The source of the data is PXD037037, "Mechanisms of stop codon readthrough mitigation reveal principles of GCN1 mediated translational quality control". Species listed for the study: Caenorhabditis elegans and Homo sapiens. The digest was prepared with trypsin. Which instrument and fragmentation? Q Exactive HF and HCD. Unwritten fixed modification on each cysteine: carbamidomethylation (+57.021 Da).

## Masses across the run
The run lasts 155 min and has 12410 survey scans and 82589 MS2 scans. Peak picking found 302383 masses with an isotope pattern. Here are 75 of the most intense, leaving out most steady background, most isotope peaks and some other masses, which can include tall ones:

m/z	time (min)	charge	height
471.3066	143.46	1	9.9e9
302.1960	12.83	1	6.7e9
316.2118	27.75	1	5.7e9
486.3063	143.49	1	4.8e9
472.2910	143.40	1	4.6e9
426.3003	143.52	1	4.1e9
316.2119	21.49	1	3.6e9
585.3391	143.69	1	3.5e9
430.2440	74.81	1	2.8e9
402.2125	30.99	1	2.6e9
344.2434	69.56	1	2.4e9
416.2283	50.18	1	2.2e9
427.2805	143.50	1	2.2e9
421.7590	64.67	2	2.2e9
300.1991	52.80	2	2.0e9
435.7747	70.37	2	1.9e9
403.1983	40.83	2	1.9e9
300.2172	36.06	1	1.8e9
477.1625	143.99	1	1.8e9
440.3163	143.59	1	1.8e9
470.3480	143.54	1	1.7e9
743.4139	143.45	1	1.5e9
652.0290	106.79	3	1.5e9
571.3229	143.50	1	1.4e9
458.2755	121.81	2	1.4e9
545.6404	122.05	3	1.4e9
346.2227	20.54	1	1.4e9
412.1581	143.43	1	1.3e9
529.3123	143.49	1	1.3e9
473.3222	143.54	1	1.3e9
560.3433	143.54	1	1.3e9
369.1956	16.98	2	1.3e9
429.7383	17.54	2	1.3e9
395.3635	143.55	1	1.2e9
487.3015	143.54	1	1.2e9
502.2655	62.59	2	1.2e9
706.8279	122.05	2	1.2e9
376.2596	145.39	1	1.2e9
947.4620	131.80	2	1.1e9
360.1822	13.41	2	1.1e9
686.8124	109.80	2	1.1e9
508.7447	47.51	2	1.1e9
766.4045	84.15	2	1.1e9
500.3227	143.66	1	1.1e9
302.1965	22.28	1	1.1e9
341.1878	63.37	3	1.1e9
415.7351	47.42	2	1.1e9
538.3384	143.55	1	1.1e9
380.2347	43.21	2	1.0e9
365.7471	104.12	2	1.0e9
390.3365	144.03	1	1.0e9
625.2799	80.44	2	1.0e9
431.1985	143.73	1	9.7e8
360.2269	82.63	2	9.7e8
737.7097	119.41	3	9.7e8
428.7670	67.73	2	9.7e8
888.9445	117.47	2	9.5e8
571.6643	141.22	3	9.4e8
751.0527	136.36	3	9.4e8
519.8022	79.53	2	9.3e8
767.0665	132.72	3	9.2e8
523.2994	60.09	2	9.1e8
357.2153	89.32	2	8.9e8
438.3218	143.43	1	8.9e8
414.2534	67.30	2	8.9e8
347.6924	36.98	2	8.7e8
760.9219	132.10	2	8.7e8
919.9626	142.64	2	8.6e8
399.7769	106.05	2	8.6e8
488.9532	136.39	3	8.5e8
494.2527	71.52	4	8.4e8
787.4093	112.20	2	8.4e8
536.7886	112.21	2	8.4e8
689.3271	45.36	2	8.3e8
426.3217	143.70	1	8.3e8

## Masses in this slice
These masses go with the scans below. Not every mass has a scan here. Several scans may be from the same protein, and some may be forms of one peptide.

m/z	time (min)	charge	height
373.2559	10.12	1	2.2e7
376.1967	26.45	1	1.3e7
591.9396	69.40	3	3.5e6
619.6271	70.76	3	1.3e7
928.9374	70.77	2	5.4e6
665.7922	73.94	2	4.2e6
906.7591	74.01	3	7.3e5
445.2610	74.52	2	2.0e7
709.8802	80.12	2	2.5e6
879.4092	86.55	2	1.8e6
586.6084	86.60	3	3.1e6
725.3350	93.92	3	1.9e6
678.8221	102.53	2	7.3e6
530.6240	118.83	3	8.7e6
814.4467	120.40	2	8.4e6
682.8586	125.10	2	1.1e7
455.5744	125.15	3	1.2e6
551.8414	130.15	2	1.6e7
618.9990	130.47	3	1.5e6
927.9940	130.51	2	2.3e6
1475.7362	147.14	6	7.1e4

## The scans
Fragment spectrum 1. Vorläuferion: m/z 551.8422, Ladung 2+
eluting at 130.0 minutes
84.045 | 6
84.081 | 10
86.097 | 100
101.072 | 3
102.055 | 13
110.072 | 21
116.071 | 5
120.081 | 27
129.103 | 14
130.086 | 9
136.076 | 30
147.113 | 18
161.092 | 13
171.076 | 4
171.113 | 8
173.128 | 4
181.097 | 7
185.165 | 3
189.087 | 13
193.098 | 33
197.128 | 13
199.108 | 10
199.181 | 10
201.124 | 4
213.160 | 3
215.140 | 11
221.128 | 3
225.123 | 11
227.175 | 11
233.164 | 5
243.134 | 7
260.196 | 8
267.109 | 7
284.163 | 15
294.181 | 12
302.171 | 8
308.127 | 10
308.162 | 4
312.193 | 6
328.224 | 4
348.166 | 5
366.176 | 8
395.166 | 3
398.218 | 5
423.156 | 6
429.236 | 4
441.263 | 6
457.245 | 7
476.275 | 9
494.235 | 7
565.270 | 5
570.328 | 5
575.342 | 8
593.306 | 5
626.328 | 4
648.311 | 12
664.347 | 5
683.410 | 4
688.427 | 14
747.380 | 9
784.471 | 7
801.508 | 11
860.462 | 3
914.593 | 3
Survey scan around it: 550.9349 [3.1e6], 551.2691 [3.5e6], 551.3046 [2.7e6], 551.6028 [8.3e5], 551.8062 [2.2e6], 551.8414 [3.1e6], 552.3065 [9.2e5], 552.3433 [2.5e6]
Call: TSLLLVSELK (99%)
Annotation: 86.097: immonium L/I, 147.113: y_1, 284.163: b_3-18, 688.427: y_6, 129.103: y_1-18, 189.087: b_2, 161.092: a_2, 102.055: immonium E, 801.508: y_7, 84.081: immonium K-17, 476.275: y_4, 130.086: y_1-17, 260.196: y_2, 302.171: b_3, 575.342: y_5, 84.045: immonium E-18, 429.236: internal-LVSE, 171.076: b_2-18, 914.593: y_8

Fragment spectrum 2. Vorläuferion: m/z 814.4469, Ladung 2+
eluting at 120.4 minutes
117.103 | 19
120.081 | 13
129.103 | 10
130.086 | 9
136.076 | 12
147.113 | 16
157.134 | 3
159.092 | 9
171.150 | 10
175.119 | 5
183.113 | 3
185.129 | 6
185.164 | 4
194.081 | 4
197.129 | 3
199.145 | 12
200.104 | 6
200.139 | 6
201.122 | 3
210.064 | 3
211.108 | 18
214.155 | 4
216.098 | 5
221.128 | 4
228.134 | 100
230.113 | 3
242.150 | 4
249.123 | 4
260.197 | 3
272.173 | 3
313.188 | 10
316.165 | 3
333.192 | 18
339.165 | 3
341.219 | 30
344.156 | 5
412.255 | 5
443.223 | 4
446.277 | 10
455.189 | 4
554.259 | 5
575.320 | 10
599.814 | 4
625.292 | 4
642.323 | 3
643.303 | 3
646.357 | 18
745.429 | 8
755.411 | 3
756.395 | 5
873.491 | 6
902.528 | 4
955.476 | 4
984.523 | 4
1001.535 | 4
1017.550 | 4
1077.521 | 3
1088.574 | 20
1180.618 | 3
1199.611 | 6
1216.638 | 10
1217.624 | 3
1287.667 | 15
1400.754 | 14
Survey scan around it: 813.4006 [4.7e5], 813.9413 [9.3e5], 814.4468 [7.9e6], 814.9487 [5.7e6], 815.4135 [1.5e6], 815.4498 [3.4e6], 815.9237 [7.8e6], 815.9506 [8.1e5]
Call: VQLAQSQQVAELWK (99%)
Annotation: 228.134: b_2, 341.219: b_3, 1088.574: y_9, 333.192: y_2, 646.357: y_5, 211.108: b_2-17, 147.113: y_1, 1287.667: y_11, 1400.754: y_12, 575.320: y_4, 313.188: internal-QLA, 446.277: y_3, 129.103: y_1-18, 1216.638: y_10, 130.086: y_1-17, 159.092: immonium W, 745.429: y_6, 200.139: a_2, 873.491: y_7, 1199.611: y_10-17, 200.104: internal-AQ, 185.129: internal-LA, 756.395: y_13-17^2+, 412.255: b_4, 344.156: internal-QSQ, 216.098: internal-QS, 242.150: internal-QL, 443.223: internal-SQQV, 214.155: internal-QL-28, 1001.535: y_8, 599.814: y_10-18^2+, 984.523: y_8-17, 157.134: internal-LA-28, 755.411: b_7, 316.165: y_2-17

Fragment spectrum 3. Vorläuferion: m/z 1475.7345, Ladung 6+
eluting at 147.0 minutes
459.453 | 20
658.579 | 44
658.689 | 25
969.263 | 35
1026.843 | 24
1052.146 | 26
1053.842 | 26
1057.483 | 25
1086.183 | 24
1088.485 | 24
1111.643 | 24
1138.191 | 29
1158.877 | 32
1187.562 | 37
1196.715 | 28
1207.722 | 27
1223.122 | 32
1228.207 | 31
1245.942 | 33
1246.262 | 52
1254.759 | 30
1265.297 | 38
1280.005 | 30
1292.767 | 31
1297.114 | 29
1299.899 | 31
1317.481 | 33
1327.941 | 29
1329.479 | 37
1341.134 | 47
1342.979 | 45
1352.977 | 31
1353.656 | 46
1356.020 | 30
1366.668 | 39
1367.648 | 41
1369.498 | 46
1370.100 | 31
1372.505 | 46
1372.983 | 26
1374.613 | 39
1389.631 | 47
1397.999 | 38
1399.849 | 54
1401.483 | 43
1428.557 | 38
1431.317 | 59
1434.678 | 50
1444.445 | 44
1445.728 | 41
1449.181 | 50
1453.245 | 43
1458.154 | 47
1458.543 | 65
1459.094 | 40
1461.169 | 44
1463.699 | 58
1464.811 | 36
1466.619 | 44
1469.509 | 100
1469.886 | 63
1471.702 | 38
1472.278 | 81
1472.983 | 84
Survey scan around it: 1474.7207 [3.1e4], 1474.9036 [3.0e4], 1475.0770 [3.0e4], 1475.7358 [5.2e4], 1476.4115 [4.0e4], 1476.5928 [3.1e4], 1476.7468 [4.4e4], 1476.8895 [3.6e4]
Call: unknown

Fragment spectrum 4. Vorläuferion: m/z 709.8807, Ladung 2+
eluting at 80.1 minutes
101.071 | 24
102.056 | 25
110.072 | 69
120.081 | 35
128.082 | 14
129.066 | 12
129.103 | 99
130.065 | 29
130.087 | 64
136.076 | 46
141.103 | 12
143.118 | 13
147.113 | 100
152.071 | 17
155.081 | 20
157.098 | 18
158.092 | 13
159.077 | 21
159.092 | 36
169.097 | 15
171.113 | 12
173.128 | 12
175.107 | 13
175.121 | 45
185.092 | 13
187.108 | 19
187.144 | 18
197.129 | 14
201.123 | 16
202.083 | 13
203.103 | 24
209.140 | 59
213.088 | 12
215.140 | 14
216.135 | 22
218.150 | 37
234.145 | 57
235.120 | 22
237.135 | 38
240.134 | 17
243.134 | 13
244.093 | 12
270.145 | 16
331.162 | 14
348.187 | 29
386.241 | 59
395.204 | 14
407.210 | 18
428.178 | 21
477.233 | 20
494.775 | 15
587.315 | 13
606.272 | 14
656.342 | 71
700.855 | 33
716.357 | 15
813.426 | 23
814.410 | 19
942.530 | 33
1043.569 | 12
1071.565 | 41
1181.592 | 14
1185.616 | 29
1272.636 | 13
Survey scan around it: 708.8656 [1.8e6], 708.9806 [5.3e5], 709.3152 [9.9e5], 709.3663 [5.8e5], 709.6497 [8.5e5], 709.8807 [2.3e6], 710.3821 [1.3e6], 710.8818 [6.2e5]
Call: TTIDRLLEENSK (99%)
Annotation: 147.113: y_1, 129.103: y_1-18, 130.087: y_1-17, 234.145: y_2, 1071.565: b_9, 942.530: b_8, 348.187: y_3, 1185.616: b_10, 102.056: immonium E, 203.103: b_2, 216.135: y_2-18, 477.233: y_4, 494.775: y_8^2+, 606.272: y_5, 331.162: y_3-17, 175.107: a_2, 1272.636: b_11, 587.315: b_5, 185.092: b_2-18, 1043.569: a_9

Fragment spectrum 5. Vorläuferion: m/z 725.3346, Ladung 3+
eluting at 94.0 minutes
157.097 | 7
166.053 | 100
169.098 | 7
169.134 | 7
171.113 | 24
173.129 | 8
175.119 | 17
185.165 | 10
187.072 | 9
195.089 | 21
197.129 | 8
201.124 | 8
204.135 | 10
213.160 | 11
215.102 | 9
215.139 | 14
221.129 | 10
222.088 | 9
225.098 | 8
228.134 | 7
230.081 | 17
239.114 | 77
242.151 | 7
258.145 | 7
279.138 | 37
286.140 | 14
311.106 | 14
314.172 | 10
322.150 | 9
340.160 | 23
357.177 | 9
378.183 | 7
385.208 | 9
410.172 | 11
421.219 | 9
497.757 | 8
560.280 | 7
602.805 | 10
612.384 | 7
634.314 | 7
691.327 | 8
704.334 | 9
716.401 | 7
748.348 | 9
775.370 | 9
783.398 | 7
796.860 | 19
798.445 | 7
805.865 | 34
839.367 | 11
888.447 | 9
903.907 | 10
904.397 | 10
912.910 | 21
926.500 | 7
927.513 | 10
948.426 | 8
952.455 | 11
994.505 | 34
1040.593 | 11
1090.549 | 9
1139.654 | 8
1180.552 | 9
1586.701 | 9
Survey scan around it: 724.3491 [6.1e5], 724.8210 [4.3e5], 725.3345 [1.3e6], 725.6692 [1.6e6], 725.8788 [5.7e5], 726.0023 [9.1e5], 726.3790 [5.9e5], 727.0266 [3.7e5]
Call: THTVTSGVAHGAFDNDVDALM(ox) (99%)
Annotation: 166.053: y_1, 239.114: b_2, 279.138: y_2, 805.865: b_16^2+, 171.113: internal-VA, 340.160: b_3, 195.089: internal-HG, 912.910: b_18^2+, 796.860: b_16-18^2+, 286.140: internal-VDA, 215.139: y_2-64, 903.907: b_18-18^2+, 904.397: b_18-17^2+, 215.102: internal-DV, 322.150: b_3-18, 187.072: internal-DA, 748.348: b_15^2+, 421.219: b_4-18, 173.129: internal-TV-28, 201.124: internal-TV, 691.327: b_14^2+, 948.426: b_19^2+, 783.398: b_8, 228.134: internal-GVA, 157.097: internal-GV, 560.280: b_12^2+

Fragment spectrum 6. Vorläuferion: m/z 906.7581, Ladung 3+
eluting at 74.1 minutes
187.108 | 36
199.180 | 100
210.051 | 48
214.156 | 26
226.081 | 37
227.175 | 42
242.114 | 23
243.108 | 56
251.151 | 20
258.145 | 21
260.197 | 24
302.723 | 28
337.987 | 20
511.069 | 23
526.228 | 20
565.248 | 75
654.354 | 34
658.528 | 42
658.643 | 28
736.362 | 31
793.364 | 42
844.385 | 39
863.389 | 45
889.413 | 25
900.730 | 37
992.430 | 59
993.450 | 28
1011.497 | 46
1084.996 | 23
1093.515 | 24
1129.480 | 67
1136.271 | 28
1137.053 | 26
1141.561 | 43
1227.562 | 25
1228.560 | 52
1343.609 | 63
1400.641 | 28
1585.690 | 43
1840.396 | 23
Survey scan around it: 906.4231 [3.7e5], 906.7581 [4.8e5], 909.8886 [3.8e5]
Call: SVEESSNKDEIVSALHEDQQESTR at M+1 (90%)
Annotation: 565.248: y_9^2+, 1129.480: y_9, 992.430: y_8, 863.389: y_7, 844.385: y_22^3+, 187.108: b_2, 1400.641: y_12, 1093.515: y_19^2+, 1084.996: y_19-17^2+, 258.145: internal-VSA

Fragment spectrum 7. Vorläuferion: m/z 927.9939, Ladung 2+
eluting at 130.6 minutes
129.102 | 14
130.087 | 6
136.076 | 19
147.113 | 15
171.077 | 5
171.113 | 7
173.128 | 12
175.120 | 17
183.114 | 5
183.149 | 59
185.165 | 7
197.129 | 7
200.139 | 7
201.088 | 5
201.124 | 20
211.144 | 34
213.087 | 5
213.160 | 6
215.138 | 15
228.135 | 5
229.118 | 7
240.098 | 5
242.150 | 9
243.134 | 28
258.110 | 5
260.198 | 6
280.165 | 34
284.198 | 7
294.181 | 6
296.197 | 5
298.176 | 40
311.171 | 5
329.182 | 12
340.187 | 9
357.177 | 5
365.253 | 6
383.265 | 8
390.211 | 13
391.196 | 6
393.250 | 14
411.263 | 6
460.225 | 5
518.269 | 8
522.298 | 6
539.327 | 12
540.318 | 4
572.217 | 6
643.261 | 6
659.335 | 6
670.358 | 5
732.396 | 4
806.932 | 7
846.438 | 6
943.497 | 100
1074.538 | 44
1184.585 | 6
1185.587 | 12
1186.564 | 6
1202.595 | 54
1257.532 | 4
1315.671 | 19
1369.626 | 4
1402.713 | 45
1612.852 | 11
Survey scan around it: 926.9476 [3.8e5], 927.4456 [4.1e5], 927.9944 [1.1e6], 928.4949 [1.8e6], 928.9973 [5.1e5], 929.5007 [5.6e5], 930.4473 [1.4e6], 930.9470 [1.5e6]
Call: IEPISIQMPNTLQSQR (99%)
Annotation: 943.497: y_8, 183.149: internal-PI-28, 1202.595: y_10, 1402.713: y_12, 1074.538: y_9, 298.176: internal-PIS, 211.144: internal-PI, 280.165: internal-PIS-18, 243.134: b_2, 201.124: internal-IS, 1315.671: y_11, 175.120: y_1, 215.138: a_2, 390.211: y_3, 329.182: internal-SIQ, 173.128: internal-IS-28, 1612.852: y_14, 340.187: b_3, 242.150: internal-IQ, 518.269: y_4, 806.932: y_14^2+, 1184.585: y_10-18, 846.438: y_7, 522.298: b_5-18, 411.263: internal-PISI, 670.358: internal-PISIQM, 311.171: internal-SIQ-18, 183.114: internal-IS-18, 460.225: internal-SIQM, 732.396: y_6

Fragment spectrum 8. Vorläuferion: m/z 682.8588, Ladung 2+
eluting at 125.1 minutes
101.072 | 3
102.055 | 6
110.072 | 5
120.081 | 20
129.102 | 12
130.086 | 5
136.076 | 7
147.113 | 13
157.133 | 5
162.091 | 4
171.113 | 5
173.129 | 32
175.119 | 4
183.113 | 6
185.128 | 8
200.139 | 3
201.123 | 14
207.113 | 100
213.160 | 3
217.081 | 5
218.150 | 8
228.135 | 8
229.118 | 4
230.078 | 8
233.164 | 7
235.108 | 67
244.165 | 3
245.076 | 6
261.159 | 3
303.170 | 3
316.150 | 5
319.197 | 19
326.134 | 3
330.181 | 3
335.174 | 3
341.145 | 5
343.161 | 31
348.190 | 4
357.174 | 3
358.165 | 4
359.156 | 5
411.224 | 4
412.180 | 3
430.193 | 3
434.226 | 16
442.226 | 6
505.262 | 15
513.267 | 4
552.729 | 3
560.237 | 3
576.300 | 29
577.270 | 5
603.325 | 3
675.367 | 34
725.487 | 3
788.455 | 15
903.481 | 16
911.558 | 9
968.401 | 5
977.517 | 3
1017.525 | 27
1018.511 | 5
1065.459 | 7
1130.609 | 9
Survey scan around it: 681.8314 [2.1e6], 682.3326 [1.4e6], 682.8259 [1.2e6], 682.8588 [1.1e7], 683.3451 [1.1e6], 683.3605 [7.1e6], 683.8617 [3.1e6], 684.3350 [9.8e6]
Call: SFINDIVAADTAK (99%)
Annotation: 207.113: a_2, 235.108: b_2, 675.367: y_7, 343.161: internal-IND, 576.300: y_6, 1017.525: y_10, 120.081: immonium F, 319.197: y_3, 434.226: y_4, 903.481: y_9, 505.262: y_5, 788.455: y_8, 201.123: y_2-17, 147.113: y_1, 129.102: y_1-18, 1130.609: y_11, 228.135: internal-IN, 218.150: y_2, 230.078: internal-ND, 233.164: internal-FI-28, 130.086: y_1-17, 171.113: internal-VA, 217.081: internal-DT, 359.156: internal-AADT, 229.118: internal-DI, 348.190: b_3, 330.181: b_3-18, 200.139: y_2-18, 560.237: b_5-17, 261.159: internal-FI, 357.174: internal-VAAD, 213.160: internal-IV

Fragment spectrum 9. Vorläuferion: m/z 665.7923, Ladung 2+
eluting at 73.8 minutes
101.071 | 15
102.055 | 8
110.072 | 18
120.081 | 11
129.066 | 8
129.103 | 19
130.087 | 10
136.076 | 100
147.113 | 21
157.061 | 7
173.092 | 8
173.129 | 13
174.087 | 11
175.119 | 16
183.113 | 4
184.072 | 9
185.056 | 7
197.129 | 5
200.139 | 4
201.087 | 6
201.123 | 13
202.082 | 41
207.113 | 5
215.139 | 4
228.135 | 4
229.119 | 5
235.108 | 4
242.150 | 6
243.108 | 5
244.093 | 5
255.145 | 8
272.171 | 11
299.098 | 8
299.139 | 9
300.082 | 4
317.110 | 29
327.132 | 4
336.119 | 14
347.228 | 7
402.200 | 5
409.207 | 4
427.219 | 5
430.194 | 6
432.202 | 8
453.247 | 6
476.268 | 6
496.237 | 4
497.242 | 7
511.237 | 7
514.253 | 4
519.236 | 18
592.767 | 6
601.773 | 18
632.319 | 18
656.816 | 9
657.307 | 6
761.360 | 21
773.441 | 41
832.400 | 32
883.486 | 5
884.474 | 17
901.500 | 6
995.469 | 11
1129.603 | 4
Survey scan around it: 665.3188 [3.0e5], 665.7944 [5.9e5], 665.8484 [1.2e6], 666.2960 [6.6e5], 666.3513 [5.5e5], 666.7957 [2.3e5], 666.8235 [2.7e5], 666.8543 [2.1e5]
Call: GDYYAEISCPR (99%)
Annotation: 136.076: immonium Y, 832.400: y_7, 761.360: y_6, 519.236: y_4, 632.319: y_5, 175.119: y_1, 336.119: b_3, 995.469: y_8, 272.171: y_2, 255.145: y_2-17, 432.202: y_3, 102.055: immonium E

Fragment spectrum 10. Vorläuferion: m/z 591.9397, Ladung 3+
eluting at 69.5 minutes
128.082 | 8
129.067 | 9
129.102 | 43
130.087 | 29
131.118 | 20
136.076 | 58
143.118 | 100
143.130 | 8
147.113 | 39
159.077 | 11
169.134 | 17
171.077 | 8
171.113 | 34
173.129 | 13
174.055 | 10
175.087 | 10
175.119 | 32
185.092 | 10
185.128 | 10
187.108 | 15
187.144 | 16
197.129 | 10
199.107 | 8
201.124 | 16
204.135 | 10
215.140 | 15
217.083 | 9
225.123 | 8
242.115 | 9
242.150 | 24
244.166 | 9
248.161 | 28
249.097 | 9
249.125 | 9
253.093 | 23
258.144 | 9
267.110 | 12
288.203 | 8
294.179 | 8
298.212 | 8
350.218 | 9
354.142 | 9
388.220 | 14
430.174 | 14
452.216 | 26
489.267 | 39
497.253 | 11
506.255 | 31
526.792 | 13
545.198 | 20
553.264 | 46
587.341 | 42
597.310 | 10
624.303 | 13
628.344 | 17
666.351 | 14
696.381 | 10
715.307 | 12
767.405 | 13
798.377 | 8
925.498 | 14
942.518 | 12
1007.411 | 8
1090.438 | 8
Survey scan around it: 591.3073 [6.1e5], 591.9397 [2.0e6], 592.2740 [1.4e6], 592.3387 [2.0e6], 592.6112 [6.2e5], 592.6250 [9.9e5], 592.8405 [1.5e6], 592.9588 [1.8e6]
Call: AVYEHDYETLTGM(ox)TK (99%)
Annotation: 143.118: a_2, 136.076: immonium Y, 553.264: y_5, 129.102: y_1-18, 147.113: y_1, 489.267: y_5-64, 171.113: b_2, 130.087: y_1-17, 248.161: y_2, 452.216: y_4, 545.198: internal-YEHD, 430.174: internal-YEH, 666.351: y_6, 388.220: y_4-64, 767.405: y_7, 715.307: b_6, 1007.411: b_8, 1090.438: b_9-18

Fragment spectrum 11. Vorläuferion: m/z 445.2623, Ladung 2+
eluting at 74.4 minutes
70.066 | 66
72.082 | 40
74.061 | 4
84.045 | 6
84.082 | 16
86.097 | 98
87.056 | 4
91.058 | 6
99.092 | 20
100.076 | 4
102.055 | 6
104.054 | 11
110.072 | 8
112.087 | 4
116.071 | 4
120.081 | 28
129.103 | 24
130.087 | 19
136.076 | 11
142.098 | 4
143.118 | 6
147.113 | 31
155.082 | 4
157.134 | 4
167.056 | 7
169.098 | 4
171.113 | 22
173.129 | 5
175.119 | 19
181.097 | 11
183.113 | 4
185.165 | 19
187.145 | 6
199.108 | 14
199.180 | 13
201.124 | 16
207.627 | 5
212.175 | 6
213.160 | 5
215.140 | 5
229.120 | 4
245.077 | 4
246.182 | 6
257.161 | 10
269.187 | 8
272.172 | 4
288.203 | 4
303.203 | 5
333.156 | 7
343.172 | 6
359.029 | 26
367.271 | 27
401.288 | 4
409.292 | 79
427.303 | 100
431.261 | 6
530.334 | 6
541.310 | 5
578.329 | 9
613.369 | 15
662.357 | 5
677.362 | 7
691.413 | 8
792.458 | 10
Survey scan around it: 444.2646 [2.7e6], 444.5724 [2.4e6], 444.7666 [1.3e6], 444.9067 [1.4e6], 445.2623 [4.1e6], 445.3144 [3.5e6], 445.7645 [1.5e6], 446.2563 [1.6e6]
Call: PTIFANVK (90%); LVM(ox)ELIR (5%)
Annotation, assuming the first: 86.097: immonium L/I, 70.066: immonium P, 72.082: immonium V, 147.113: y_1, 120.081: immonium F, 129.103: y_1-18, 171.113: a_2, 130.087: y_1-17, 84.082: immonium K-17, 199.108: b_2, 181.097: b_2-18, 792.458: y_7, 578.329: y_5, 691.413: y_6, 333.156: internal-FAN, 431.261: y_4, 246.182: y_2, 74.061: immonium T, 87.056: immonium N

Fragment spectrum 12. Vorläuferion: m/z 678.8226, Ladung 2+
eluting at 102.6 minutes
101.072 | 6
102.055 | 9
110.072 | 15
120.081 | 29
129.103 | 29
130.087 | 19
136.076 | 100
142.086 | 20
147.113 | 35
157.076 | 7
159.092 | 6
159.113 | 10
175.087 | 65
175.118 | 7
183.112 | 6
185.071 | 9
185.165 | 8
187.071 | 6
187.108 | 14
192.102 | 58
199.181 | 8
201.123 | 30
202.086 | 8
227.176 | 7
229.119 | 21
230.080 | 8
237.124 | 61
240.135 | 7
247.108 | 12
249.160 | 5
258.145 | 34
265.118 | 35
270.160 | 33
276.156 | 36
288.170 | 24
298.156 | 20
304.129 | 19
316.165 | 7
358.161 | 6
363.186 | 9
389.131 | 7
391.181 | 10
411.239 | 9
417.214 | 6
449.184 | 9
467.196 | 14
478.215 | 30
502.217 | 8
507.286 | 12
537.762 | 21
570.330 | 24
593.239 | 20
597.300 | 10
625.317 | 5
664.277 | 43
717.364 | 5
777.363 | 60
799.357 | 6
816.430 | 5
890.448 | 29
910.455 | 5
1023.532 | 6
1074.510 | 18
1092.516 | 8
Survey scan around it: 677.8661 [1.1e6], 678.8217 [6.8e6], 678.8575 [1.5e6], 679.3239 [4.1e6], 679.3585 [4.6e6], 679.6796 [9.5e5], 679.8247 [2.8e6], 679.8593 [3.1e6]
Call: YTW(ox)ILADSDEK (90%)
Annotation: 136.076: immonium Y, 237.124: a_2, 777.363: y_7, 664.277: y_6, 276.156: y_2, 265.118: b_2, 147.113: y_1, 258.145: y_2-18, 478.215: y_4, 890.448: y_8, 129.103: y_1-18, 288.170: internal-W(ox)I-28, 537.762: y_9-18^2+, 593.239: y_5, 304.129: internal-TW(ox), 130.087: y_1-17, 1074.510: y_9-18, 467.196: b_3, 247.108: b_2-18, 391.181: y_3, 449.184: b_3-18, 102.055: immonium E, 1092.516: y_9, 199.181: internal-IL-28, 389.131: internal-ADSD, 227.176: internal-IL, 316.165: internal-W(ox)I, 417.214: internal-TW(ox)I, 187.071: internal-AD, 159.092: immonium W

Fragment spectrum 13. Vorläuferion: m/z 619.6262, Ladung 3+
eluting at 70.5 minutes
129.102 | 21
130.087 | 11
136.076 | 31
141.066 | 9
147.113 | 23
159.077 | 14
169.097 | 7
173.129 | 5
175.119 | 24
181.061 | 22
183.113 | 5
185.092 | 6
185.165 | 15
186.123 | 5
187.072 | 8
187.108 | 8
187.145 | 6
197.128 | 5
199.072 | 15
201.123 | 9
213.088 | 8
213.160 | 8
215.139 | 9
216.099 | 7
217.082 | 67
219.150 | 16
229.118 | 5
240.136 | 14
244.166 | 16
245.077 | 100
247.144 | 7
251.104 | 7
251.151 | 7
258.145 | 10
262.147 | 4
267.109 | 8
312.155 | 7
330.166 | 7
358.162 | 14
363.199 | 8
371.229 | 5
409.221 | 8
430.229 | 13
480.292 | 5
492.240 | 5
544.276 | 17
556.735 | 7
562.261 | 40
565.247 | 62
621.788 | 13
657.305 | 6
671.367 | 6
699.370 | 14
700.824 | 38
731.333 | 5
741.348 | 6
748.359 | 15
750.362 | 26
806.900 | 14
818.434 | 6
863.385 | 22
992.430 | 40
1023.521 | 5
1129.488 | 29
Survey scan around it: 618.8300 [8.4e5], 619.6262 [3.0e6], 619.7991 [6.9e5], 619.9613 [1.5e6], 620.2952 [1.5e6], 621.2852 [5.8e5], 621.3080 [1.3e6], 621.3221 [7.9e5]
Call: DEIVSALHEDQQESTR (99%)
Annotation: 245.077: b_2, 217.082: a_2, 565.247: y_9^2+, 992.430: y_8, 700.824: y_12^2+, 1129.488: y_9, 750.362: y_13^2+, 175.119: y_1, 863.385: y_7, 748.359: y_6, 185.165: internal-IV-28, 159.077: internal-SA, 806.900: y_14^2+, 358.162: b_3, 240.136: internal-VSA-18, 621.788: y_10^2+, 258.145: internal-VSA, 141.066: internal-SA-18, 267.109: internal-HE, 363.199: y_3, 213.160: internal-IV, 187.108: internal-VS, 409.221: internal-SALH, 556.735: y_9-17^2+, 251.151: internal-LH, 169.097: internal-VS-18, 330.166: a_3, 741.348: y_13-18^2+, 657.305: y_11^2+, 492.240: y_4, 371.229: internal-IVSA, 731.333: y_6-17

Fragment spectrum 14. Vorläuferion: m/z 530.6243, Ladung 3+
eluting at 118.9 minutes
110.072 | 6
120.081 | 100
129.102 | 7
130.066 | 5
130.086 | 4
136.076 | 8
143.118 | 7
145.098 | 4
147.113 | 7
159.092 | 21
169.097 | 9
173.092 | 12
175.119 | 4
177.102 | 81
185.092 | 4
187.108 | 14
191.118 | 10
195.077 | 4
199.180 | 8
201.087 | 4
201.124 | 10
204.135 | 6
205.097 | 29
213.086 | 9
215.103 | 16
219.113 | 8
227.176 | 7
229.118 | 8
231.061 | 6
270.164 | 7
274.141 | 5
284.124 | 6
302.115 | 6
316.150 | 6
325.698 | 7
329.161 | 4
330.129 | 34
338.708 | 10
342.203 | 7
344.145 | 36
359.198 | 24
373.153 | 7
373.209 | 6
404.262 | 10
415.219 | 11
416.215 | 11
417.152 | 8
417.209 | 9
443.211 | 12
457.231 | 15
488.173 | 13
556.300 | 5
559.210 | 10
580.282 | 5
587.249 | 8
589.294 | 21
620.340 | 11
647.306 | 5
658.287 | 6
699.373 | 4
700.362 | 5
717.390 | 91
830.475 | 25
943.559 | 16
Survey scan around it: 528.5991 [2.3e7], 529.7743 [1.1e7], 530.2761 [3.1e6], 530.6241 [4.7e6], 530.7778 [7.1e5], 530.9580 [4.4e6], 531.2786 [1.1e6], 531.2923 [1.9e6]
Call: GFVDDIIIPSETRK (99%)
Annotation: 120.081: immonium F, 717.390: y_6, 177.102: a_2, 344.145: internal-DDI, 330.129: internal-VDD, 205.097: b_2, 830.475: y_7, 359.198: y_6^2+, 215.103: internal-VD, 943.559: y_8, 457.231: internal-DDII, 187.108: internal-VD-28, 443.211: internal-VDDI, 620.340: y_5, 201.124: internal-DI-28, 404.262: y_3, 229.118: internal-DI, 199.180: internal-II-28, 227.176: internal-II, 147.113: y_1, 342.203: internal-DII, 129.102: y_1-18, 231.061: internal-DD, 700.362: y_6-17, 647.306: b_6, 130.086: y_1-17, 699.373: y_6-18, 185.092: internal-PS

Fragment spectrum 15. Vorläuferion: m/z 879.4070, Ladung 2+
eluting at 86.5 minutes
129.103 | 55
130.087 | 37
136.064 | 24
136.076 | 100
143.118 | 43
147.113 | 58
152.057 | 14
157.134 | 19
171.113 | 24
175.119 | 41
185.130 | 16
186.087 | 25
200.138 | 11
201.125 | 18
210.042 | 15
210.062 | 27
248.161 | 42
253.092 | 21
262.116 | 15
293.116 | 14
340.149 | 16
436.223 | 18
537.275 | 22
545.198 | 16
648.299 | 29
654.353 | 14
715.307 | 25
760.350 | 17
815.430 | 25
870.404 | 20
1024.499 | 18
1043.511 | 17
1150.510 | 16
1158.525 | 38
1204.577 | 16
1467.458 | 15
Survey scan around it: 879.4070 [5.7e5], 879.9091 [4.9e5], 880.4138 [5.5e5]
Relative to scan 10, this peptide measures about 16.00 Da lighter. Recurring here: scan 10's b_2, b_6, y_1 and y_2. Shifted by that mass: scan 10's y_4 to 436.223, y_5 to 537.275.
Call: AVYEHDYETLTGMTK (99%)
Annotation: 136.076: immonium Y, 147.113: y_1, 129.103: y_1-18, 143.118: a_2, 248.161: y_2, 1158.525: y_10, 130.087: y_1-17, 648.299: y_11^2+, 715.307: b_6, 171.113: b_2, 537.275: y_5, 253.092: internal-HD, 870.404: precursor-18^2+, 436.223: y_4, 1043.511: y_9, 545.198: internal-YEHD, 293.116: internal-YE

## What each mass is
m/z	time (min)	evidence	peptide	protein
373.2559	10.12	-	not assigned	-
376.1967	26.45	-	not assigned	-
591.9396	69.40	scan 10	AVYEHDYETLTGM(ox)TK	cht-3
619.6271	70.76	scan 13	DEIVSALHEDQQESTR	allo-1
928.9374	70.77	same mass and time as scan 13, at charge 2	DEIVSALHEDQQESTR	allo-1
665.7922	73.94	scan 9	GDYYAEISCPR	stha-3
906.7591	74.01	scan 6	SVEESSNKDEIVSALHEDQQESTR at M+1	allo-1
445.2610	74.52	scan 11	PTIFANVK	-
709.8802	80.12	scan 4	TTIDRLLEENSK	allo-1 (or a close relative)
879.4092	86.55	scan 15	AVYEHDYETLTGMTK	cht-3
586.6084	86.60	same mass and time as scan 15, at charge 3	AVYEHDYETLTGMTK	cht-3
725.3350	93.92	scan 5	THTVTSGVAHGAFDNDVDALM(ox)	pccb-1
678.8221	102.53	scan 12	YTW(ox)ILADSDEK	stha-3
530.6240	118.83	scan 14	GFVDDIIIPSETRK	pccb-1
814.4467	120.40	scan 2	VQLAQSQQVAELWK	allo-1 (or a close relative)
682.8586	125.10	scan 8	SFINDIVAADTAK	cht-3
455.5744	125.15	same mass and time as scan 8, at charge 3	SFINDIVAADTAK	cht-3
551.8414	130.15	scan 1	TSLLLVSELK	allo-1 (or a close relative)
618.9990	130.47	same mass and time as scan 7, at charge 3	IEPISIQMPNTLQSQR	allo-1 (or a close relative)
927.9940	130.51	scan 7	IEPISIQMPNTLQSQR	allo-1 (or a close relative)
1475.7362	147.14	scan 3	not assigned	-

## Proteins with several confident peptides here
- Scans 1, 2, 4, 6, 7 and 13: 6 peptides of Isoform a of Allophagy receptor allo-1 (allo-1, Q9U389-2). These scans cover residues 38-53, 146-155, 221-234, 250-261 and 338-361 of its 388 residues. 4 of the peptides could also come from a close relative.
- Scans 5 and 14: 2 peptides of Propionyl-CoA carboxylase beta chain, mitochondrial (pccb-1, Q20676). These scans cover residues 245-265 and 497-510 of its 536 residues.
- Scans 8, 10 and 15: 2 peptides of Chitinase-like protein C25A8.4 (cht-3, Q18143). These scans cover residues 502-514 and 993-1007 of its 1067 residues.
- Scans 9 and 12: 2 peptides of Conserved secreted protein (stha-3, Q9XWS6). These scans cover residues 79-89 and 96-106 of its 165 residues.